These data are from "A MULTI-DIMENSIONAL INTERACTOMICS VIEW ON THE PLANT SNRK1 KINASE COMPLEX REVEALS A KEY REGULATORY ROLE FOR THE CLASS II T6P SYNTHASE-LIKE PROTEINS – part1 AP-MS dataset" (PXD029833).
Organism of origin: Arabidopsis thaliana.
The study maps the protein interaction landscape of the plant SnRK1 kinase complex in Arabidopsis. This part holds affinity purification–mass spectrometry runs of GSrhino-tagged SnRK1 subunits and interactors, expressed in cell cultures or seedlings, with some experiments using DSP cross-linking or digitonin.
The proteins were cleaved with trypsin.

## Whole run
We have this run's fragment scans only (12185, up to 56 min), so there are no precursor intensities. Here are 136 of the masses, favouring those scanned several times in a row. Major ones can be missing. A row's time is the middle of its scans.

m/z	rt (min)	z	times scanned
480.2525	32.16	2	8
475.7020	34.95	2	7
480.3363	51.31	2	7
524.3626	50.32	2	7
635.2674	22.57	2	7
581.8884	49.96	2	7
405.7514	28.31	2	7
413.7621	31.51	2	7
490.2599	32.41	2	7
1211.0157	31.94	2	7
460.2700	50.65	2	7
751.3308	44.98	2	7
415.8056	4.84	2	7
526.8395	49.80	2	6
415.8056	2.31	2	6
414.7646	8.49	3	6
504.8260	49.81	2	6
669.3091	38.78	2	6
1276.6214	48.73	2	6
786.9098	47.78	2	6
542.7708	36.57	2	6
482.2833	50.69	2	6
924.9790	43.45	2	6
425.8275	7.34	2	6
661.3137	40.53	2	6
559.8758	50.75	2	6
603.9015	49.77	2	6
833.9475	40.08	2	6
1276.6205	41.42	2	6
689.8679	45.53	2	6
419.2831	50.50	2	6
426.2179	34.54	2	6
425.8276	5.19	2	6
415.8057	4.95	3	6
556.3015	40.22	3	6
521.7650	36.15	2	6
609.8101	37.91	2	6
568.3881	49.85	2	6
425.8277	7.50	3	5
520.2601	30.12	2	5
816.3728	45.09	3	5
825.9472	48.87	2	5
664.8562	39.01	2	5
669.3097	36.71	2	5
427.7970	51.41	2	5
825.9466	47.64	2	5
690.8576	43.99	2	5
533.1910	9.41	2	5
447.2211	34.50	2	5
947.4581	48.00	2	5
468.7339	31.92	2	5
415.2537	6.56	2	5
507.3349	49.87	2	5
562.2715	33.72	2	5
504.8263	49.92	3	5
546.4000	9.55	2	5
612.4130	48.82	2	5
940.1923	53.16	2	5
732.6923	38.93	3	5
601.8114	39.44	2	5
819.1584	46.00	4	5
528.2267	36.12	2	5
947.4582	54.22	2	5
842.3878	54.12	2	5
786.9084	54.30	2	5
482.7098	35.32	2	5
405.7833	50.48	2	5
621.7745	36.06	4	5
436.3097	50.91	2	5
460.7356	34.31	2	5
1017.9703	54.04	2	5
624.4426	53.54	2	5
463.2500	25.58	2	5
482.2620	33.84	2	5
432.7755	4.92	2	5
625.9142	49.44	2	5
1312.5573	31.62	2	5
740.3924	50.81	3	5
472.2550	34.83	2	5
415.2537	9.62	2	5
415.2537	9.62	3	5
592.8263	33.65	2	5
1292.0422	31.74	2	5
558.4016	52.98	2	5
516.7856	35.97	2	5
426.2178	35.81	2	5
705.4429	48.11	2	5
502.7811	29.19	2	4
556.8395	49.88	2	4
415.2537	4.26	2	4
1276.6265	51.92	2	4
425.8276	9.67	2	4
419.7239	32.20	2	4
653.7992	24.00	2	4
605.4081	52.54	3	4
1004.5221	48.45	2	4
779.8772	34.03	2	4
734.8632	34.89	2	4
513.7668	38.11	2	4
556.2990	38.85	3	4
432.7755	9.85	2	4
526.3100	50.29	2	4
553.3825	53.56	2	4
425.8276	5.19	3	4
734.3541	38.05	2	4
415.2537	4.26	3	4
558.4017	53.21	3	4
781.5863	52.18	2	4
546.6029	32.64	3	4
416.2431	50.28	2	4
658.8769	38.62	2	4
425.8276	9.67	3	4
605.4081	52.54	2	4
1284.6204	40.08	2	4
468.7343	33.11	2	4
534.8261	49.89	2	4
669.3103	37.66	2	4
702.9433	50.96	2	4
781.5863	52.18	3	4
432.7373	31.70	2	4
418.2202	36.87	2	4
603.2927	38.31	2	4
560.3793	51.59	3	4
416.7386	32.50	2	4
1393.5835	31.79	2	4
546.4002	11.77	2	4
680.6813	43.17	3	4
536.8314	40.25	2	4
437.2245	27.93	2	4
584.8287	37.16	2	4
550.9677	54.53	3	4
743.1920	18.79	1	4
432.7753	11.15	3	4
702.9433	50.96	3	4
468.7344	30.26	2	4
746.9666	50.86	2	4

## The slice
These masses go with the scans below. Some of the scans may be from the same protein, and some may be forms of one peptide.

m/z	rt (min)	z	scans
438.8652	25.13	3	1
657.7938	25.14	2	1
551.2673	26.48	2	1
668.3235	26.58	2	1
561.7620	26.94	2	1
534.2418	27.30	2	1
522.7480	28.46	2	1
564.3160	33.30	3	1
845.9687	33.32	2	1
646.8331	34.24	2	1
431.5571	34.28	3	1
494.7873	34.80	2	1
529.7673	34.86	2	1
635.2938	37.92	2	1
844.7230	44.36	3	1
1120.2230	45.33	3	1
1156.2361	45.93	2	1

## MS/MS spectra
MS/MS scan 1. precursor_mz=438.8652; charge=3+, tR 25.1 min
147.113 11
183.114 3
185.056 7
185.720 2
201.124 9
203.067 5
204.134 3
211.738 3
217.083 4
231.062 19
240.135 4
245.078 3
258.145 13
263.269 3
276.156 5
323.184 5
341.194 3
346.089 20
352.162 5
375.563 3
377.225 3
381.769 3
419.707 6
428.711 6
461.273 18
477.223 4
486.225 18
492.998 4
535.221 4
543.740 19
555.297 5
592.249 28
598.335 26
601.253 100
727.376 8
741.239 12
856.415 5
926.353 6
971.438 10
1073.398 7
What each peak is:
y1 +K: 147.113
y2 +E: 276.156
y4 +GK: 461.273
y5 +H: 598.335
y6 +E: 727.376
y7 +E: 856.415
y7++: 428.711
y8 +D: 971.438
y8++: 486.225
y9++ +D: 543.740
y10++ +D: 601.253
y2-H2O: 258.145
y7-H2O++: 419.707
y8-H2O++: 477.223
y9-NH3++: 535.221
y10-H2O++: 592.249
a2: 201.124
DD-CO internal: 203.067
DE-CO internal: 217.083
DD internal: 231.062
DE internal: 245.078
HGK internal: 323.184
DDD internal: 346.089
Match: IDDDEEHGKEK
Match probability: 0.99
Protein: Surfeit locus protein 6 (AN1_LOCUS21330, A0A654FYJ4)

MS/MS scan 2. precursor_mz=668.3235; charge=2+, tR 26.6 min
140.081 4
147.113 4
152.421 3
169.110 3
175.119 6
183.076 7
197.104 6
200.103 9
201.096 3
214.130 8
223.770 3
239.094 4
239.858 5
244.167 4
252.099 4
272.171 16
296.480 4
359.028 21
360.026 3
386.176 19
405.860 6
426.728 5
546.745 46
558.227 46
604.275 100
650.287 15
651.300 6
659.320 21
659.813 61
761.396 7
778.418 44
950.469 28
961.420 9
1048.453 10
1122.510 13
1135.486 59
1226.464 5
What each peak is:
y1 +K: 147.113
y2 +P: 244.167
y7: 778.418
y9 +GD: 950.469
y11 +GD: 1122.510
b2 +GR: 214.130
b4 +GD: 386.176
b6 +GD: 558.227
b11++: 546.745
y7-NH3: 761.396
b2-NH3: 197.104
precursor-H2O++: 659.320
precursor-NH3++: 659.813
Match: GRGDGDASYGRPK
Match probability: 0.90
Protein: hypothetical protein (AT9943_LOCUS12938, A0A7G2EVA7)

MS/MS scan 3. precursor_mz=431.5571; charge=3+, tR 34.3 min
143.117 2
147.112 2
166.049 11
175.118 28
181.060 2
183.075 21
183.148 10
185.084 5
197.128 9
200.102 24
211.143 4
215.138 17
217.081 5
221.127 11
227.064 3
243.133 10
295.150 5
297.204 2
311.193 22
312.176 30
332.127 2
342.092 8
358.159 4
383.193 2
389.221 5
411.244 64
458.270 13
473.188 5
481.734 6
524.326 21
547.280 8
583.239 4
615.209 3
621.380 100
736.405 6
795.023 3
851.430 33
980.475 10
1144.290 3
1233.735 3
What each peak is:
y1 +R: 175.118
y2 +H: 312.176
y3 +V: 411.244
y4 +I: 524.326
y5 +P: 621.380
y5++: 311.193
y6 +D: 736.405
y7 +D: 851.430
y8 +E: 980.475
y9++ +L: 547.280
b2 +AQ: 200.102
y2-NH3: 295.150
y8-H2O++: 481.734
b2-NH3: 183.075
PI-CO internal: 183.148
PI internal: 211.143
LE-CO internal: 215.138
LE internal: 243.133
LED internal: 358.159
LEDD internal: 473.188
Match: AQLEDDPIVHR
Match probability: 0.99
Protein: 26S proteasome non-ATPase regulatory subunit 11 homolog (RPN6, Q9LP45)

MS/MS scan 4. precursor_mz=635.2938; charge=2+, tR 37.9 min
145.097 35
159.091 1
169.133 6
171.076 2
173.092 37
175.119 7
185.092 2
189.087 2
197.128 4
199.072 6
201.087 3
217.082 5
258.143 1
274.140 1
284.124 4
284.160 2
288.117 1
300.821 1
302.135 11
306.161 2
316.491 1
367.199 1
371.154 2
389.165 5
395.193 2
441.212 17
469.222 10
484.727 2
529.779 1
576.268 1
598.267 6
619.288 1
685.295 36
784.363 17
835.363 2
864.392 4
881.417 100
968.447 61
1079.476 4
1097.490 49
What each peak is:
y1 +R: 175.119
y2 +M: 306.161
y3 +Y: 469.222
y4 +E: 598.267
y5 +S: 685.295
y6 +V: 784.363
y7 +P: 881.417
y7++: 441.212
y8 +S: 968.447
y8++: 484.727
y9 +E: 1097.490
b2 +TA: 173.092
b3 +E: 302.135
b4 +S: 389.165
y7-NH3: 864.392
y9-H2O: 1079.476
b3-H2O: 284.124
b4-H2O: 371.154
a2: 145.097
a3: 274.140
PV-CO internal: 169.133
SP internal: 185.092
ES-CO internal: 189.087
PV internal: 197.128
ES-H2O internal: 199.072
AE internal: 201.087
ES internal: 217.082
SPV internal: 284.160
AES internal: 288.117
PVSEY internal: 576.268
Match: TAESPVSEYMR
Match probability: 0.99
Protein: Protein HAIKU1 (IKU1, O82170)

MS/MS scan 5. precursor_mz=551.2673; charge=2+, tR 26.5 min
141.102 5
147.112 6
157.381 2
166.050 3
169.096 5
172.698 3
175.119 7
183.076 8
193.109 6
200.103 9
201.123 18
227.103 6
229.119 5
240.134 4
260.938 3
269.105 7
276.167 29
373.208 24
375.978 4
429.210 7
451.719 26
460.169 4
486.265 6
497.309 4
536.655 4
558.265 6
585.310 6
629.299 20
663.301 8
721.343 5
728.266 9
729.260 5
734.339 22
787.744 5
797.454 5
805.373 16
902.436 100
What each peak is:
y1 +R: 175.119
y2 +T: 276.167
y6: 663.301
y7 +A: 734.339
y8 +A: 805.373
y9 +P: 902.436
y9++: 451.719
b2 +AQ: 200.103
b2-NH3: 183.076
PA-CO internal: 141.102
PA internal: 169.096
PAA internal: 240.134
Match: AQPAANASDTR
Match probability: 0.99
Protein: Dynamin-related protein 3A (DRP3A, Q8S944)

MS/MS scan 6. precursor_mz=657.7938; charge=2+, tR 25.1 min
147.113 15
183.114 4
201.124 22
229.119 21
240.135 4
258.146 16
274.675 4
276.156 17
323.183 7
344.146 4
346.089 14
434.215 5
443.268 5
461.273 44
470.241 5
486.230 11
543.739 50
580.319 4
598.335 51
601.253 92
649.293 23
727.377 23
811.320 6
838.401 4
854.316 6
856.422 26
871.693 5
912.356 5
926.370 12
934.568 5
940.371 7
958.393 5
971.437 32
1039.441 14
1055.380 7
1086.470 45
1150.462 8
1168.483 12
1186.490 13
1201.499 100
Same neutral mass as scan 1, in a different charge state and at about the same time. Recurring here: scan 1's y4, y5, y6, y7, y8, y8++, y9++ and y10++.
What each peak is:
y1 +K: 147.113
y2 +E: 276.156
y4 +GK: 461.273
y5 +H: 598.335
y6 +E: 727.377
y7 +E: 856.422
y8 +D: 971.437
y8++: 486.230
y9 +D: 1086.470
y9++: 543.739
y10 +D: 1201.499
y10++: 601.253
b2 +ID: 229.119
b3 +D: 344.146
b7: 854.316
b9 +GK: 1039.441
b10 +E: 1168.483
y2-H2O: 258.146
y4-H2O: 443.268
y5-H2O: 580.319
y7-H2O: 838.401
b10-H2O: 1150.462
a2: 201.124
precursor-NH3++: 649.293
HGK internal: 323.183
DDD internal: 346.089
Match: IDDDEEHGKEK
Match probability: 0.99
Protein: Surfeit locus protein 6 (AN1_LOCUS21330, A0A654FYJ4)

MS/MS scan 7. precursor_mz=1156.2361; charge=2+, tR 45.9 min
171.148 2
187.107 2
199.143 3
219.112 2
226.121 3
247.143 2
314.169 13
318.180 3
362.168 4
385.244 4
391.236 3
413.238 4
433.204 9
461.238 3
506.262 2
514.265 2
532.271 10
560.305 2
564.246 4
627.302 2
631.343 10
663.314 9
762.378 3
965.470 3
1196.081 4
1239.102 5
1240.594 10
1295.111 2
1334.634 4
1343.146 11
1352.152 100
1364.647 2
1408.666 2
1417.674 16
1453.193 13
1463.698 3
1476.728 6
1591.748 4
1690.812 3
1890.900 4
What each peak is: none
Match: not identified

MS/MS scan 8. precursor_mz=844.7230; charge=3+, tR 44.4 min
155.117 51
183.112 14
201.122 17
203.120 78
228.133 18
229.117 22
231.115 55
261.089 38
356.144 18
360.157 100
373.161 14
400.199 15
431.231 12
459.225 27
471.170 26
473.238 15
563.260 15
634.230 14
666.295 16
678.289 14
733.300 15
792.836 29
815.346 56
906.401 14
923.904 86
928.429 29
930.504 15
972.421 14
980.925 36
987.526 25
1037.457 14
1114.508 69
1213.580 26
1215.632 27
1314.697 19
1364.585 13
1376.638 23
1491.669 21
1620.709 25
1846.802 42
What each peak is:
y3 +HLM: 400.199
y4 +Y: 563.260
y5 +D: 678.289
y6 +H: 815.346
y7 +I: 928.429
y8 +W: 1114.508
y9 +V: 1213.580
y10 +Y: 1376.638
y11 +D: 1491.669
y12 +E: 1620.709
y14 +PE: 1846.802
y14++: 923.904
y15++ +N: 980.925
b2 +VM: 231.115
b3 +E: 360.157
b4 +V: 459.225
y15-NH3++: 972.421
a2: 203.120
a4: 431.231
EV-CO internal: 201.122
IN internal: 228.133
EV internal: 229.117
ME internal: 261.089
PEE internal: 356.144
PEED internal: 471.170
MEVI internal: 473.238
PEEDY internal: 634.230
PEEDYV internal: 733.300
Match: VMEVINPEEDYVWIHDYHLM
Match probability: 0.99
Protein: Probable alpha,alpha-trehalose-phosphate synthase [UDP-forming] 9 (TPS9, Q9LRA7)

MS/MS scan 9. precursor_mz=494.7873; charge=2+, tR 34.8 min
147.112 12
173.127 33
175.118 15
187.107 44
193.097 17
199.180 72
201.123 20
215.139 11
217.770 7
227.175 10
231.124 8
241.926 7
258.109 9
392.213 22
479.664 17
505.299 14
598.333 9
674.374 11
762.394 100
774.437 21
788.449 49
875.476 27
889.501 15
What each peak is:
y1 +K: 147.112
y4 +GST: 392.213
y5 +L: 505.299
y7 +EQ: 762.394
y8 +I: 875.476
b2 +LI: 227.175
a2: 199.180
EQ internal: 258.109
Match: LIEQLGSTK
Match probability: 0.98
Protein: non-specific serine/threonine protein kinase (Q9MAI7)

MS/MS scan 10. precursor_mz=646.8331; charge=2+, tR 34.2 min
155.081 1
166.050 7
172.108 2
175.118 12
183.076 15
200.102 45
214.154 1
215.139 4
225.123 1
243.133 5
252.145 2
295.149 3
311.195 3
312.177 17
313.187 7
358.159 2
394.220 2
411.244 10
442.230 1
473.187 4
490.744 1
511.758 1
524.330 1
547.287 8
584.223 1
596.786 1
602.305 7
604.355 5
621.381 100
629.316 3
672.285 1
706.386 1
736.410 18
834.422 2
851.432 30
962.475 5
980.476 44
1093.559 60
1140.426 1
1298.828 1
The same neutral mass as scan 3, at another charge and at about the same time. Shared peaks include that scan's y3, y4, y5, y5++, y6, y7, y8 and y9++.
What each peak is:
y1 +R: 175.118
y2 +H: 312.177
y3 +V: 411.244
y4 +I: 524.330
y5 +P: 621.381
y5++: 311.195
y6 +D: 736.410
y7 +D: 851.432
y8 +E: 980.476
y8++: 490.744
y9 +L: 1093.559
y9++: 547.287
b2 +AQ: 200.102
b3 +L: 313.187
b4 +E: 442.230
b6 +DD: 672.285
y2-NH3: 295.149
y3-NH3: 394.220
y5-NH3: 604.355
y7-NH3: 834.422
y8-H2O: 962.475
y10-H2O++: 602.305
b2-NH3: 183.076
a2: 172.108
LE-CO internal: 215.139
LE-H2O internal: 225.123
LE internal: 243.133
LED internal: 358.159
LEDD internal: 473.187
Match: AQLEDDPIVHR
Match probability: 0.99
Protein: 26S proteasome non-ATPase regulatory subunit 11 homolog (RPN6, Q9LP45)

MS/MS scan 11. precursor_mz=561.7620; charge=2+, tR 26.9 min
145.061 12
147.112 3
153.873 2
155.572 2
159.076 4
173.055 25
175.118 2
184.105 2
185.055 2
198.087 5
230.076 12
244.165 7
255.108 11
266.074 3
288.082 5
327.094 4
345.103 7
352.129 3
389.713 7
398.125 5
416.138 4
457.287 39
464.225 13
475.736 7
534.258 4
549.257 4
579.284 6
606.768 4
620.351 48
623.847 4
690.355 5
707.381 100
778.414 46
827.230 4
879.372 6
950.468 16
Against scan 2, this peptide measures about 213.12 Da lighter. The peaks in common include scan 2's y1, y2, y7 and y9. Moved by the same mass: scan 2's b4 to 173.055 (b2 here), b6 to 345.103 (b4 here).
What each peak is:
y1 +K: 147.112
y2 +P: 244.165
y4 +GR: 457.287
y5 +Y: 620.351
y6 +S: 707.381
y7 +A: 778.414
y7++: 389.713
y9 +GD: 950.468
y9++: 475.736
b2 +GD: 173.055
b3 +G: 230.076
b4 +D: 345.103
b5 +A: 416.138
y6-NH3: 690.355
b4-H2O: 327.094
b5-H2O: 398.125
a2: 145.061
AS internal: 159.076
DGD internal: 288.082
SYGR internal: 464.225
Match: GDGDASYGRPK
Match probability: 0.99
Protein: hypothetical protein (AT9943_LOCUS12938, A0A7G2EVA7)

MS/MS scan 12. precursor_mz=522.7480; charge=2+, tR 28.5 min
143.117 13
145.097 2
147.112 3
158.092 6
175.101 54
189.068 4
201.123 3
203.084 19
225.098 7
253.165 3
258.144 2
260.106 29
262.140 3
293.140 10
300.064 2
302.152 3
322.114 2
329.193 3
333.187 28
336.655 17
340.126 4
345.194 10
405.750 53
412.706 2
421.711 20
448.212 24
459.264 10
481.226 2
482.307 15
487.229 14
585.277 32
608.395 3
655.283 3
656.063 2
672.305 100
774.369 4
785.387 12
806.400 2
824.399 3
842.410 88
What each peak is:
y3 +SAR: 333.187
y4 +D: 448.212
y5 +H: 585.277
y5++: 293.140
y6 +S: 672.305
y6++: 336.655
y7 +I: 785.387
y8 +G: 842.410
y8++: 421.711
y9++ +M: 487.229
b2 +AM: 203.084
b3 +G: 260.106
y1-NH3: 158.092
y6-NH3: 655.283
y8-H2O: 824.399
y8-H2O++: 412.706
MG internal: 189.068
IS internal: 201.123
SH internal: 225.098
GIS internal: 258.144
MGI internal: 302.152
SHD-H2O internal: 322.114
SHD internal: 340.126
Match: AMGISHDSAR
Match probability: 0.99
Protein: Probable alpha,alpha-trehalose-phosphate synthase [UDP-forming] 9 (TPS9, Q9LRA7)

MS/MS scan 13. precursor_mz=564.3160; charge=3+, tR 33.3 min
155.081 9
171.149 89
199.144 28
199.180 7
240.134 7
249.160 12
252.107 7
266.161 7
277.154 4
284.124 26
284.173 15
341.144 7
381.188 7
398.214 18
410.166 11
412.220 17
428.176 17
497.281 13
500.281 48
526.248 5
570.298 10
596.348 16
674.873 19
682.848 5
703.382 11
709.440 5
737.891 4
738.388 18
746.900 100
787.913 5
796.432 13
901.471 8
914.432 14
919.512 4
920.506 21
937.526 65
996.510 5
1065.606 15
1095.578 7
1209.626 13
What each peak is:
y2 +HK: 284.173
y3 +N: 398.214
y5 +VV: 596.348
y6 +I: 709.440
y8 +PM: 937.526
y9 +K: 1065.606
y12++ +PGE: 674.873
y13++ +G: 703.382
y14++ +S: 746.900
y15++ +V: 796.432
b2 +VV: 199.144
b11: 1095.578
y2-H2O: 266.161
y3-NH3: 381.188
y8-NH3: 920.506
y14-H2O++: 737.891
y14-NH3++: 738.388
y15-NH3++: 787.913
a2: 171.149
GP internal: 155.081
NH internal: 252.107
PGE internal: 284.124
GPGE internal: 341.144
PGEK internal: 412.220
Match: VVSGPGEKPMIVVNHK
Match probability: 0.99
Protein: Heat shock 70 kDa protein 4 (HSP70-4, Q9LHA8)

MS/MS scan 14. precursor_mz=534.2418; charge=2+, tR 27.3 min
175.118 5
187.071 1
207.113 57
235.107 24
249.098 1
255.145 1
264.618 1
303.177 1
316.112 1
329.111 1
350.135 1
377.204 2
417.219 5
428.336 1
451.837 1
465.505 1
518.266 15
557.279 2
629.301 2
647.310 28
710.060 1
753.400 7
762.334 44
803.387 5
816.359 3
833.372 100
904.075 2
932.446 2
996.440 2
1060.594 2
What each peak is:
y1 +R: 175.118
y2 +Q: 303.177
y3 +N: 417.219
y4 +T: 518.266
y5 +E: 647.310
y6 +D: 762.334
y7 +A: 833.372
y8 +Y: 996.440
b2 +AY: 235.107
y5-H2O: 629.301
a2: 207.113
AD internal: 187.071
ADE internal: 316.112
YAD internal: 350.135
Match: AYADETNQR
Match probability: 0.99
Protein: NYN domain-containing protein (At3g62460, A0A384KNX8)

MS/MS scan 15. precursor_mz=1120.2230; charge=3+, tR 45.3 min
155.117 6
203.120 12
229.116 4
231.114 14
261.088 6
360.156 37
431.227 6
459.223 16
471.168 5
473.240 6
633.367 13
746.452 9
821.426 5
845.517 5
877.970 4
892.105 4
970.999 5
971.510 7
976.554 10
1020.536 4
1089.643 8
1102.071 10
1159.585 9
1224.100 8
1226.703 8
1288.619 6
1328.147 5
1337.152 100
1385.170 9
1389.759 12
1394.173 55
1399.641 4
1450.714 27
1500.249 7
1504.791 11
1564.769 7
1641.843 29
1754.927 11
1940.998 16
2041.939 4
Against scan 8, this peptide measures about 826.50 Da heavier. Shared peaks include that scan's b2, b3 and b4. Moved by the same mass: that scan's y3 to 1226.703 (y10 here), y4 to 1389.759 (y11 here), y5 to 1504.791 (y12 here), y6 to 1641.843 (y13 here), y7 to 1754.927 (y14 here).
What each peak is:
y5: 633.367
y6 +L: 746.452
y7 +V: 845.517
y8 +M: 976.554
y9 +L: 1089.643
y10 +H: 1226.703
y11 +Y: 1389.759
y12 +D: 1504.791
y13 +H: 1641.843
y13++: 821.426
y14 +I: 1754.927
y14++: 877.970
y15 +W: 1940.998
y15++: 970.999
y16++ +V: 1020.536
y17++ +Y: 1102.071
y18++ +D: 1159.585
y19++ +E: 1224.100
y20++ +E: 1288.619
y21++ +P: 1337.152
y22++ +N: 1394.173
y23++ +I: 1450.714
y24++ +V: 1500.249
y25++ +E: 1564.769
b2 +VM: 231.114
b3 +E: 360.156
b4 +V: 459.223
y21-H2O++: 1328.147
y22-H2O++: 1385.170
a2: 203.120
a4: 431.227
EV internal: 229.116
ME internal: 261.088
PEED internal: 471.168
MEVI internal: 473.240
Match: VMEVINPEEDYVWIHDYHLMVLPTFLR
Match probability: 0.99
Protein: Probable alpha,alpha-trehalose-phosphate synthase [UDP-forming] 9 (TPS9, Q9LRA7)

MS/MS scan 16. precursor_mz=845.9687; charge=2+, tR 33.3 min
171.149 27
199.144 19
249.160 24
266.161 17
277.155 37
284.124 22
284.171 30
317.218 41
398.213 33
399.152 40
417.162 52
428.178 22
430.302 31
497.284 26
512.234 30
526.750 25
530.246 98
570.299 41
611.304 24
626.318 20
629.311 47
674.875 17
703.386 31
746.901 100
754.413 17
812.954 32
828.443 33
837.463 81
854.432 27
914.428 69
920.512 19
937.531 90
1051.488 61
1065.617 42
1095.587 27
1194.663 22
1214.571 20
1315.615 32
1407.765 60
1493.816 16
Same neutral mass as scan 13, in a different charge state and at about the same time. Recurring here: that scan's b11, y2, y3, y8, y9, y12++, y13++ and y14++.
What each peak is:
y2 +HK: 284.171
y3 +N: 398.213
y4 +V: 497.284
y8: 937.531
y9 +K: 1065.617
y12++ +PGE: 674.875
y13++ +G: 703.386
y14++ +S: 746.901
b2 +VV: 199.144
b7: 626.318
b8 +K: 754.413
b11 +PMI: 1095.587
b12 +V: 1194.663
b14 +VN: 1407.765
y2-H2O: 266.161
y8-NH3: 920.512
a2: 171.149
precursor-NH3++: 837.463
PGE internal: 284.124
Match: VVSGPGEKPMIVVNHK
Match probability: 0.99
Protein: Heat shock 70 kDa protein 4 (HSP70-4, Q9LHA8)

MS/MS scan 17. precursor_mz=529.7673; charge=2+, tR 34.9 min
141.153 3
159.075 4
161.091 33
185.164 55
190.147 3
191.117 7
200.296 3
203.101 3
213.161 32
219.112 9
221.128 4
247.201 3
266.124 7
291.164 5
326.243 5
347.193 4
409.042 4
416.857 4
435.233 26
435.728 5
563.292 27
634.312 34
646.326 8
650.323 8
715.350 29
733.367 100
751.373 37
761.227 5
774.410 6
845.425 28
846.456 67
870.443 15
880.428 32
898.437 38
What each peak is:
y2 +AA: 161.091
b4: 435.233
b5 +Q: 563.292
b6 +S: 650.323
b7 +T: 751.373
b8 +F: 898.437
b7-H2O: 733.367
b8-H2O: 880.428
a8: 870.443
FA-CO internal: 191.117
FA internal: 219.112
HQ internal: 266.124
Match: SPLHQSTFAA
Match probability: 0.99
Protein: Protein HAIKU1 (IKU1, O82170)

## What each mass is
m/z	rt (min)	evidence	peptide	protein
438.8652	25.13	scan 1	IDDDEEHGKEK	Surfeit locus protein 6 (A0A654FYJ4)
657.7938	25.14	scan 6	IDDDEEHGKEK	Surfeit locus protein 6 (A0A654FYJ4)
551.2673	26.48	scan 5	AQPAANASDTR	DRP3A
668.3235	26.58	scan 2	GRGDGDASYGRPK	hypothetical protein (A0A7G2EVA7)
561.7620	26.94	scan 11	GDGDASYGRPK	hypothetical protein (A0A7G2EVA7)
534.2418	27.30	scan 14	AYADETNQR	NYN domain-containing protein (A0A384KNX8)
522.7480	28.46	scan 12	AMGISHDSAR	TPS9
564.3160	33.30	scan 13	VVSGPGEKPMIVVNHK	HSP70-4
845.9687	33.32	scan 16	VVSGPGEKPMIVVNHK	HSP70-4
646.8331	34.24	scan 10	AQLEDDPIVHR	RPN6
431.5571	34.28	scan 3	AQLEDDPIVHR	RPN6
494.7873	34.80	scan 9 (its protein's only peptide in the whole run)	LIEQLGSTK	non-specific serine/threonine protein kinase (Q9MAI7) (rests on one peptide)
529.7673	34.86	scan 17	SPLHQSTFAA	IKU1
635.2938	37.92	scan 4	TAESPVSEYMR	IKU1
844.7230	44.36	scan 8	VMEVINPEEDYVWIHDYHLM	TPS9
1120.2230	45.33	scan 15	VMEVINPEEDYVWIHDYHLMVLPTFLR	TPS9
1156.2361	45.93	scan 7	no label	-

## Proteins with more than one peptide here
- Scans 2 and 11: 2 peptides of hypothetical protein (AT9943_LOCUS12938, A0A7G2EVA7). These scans cover residues 254-266 of its 350 residues.
- Scans 4 and 17: 2 peptides of Protein HAIKU1 (IKU1, O82170). These scans cover residues 22-31 and 146-156 of its 402 residues.
- Scans 8, 12 and 15: 3 peptides of Probable alpha,alpha-trehalose-phosphate synthase [UDP-forming] 9 (TPS9, Q9LRA7). These scans cover residues 191-217 and 463-472 of its 867 residues.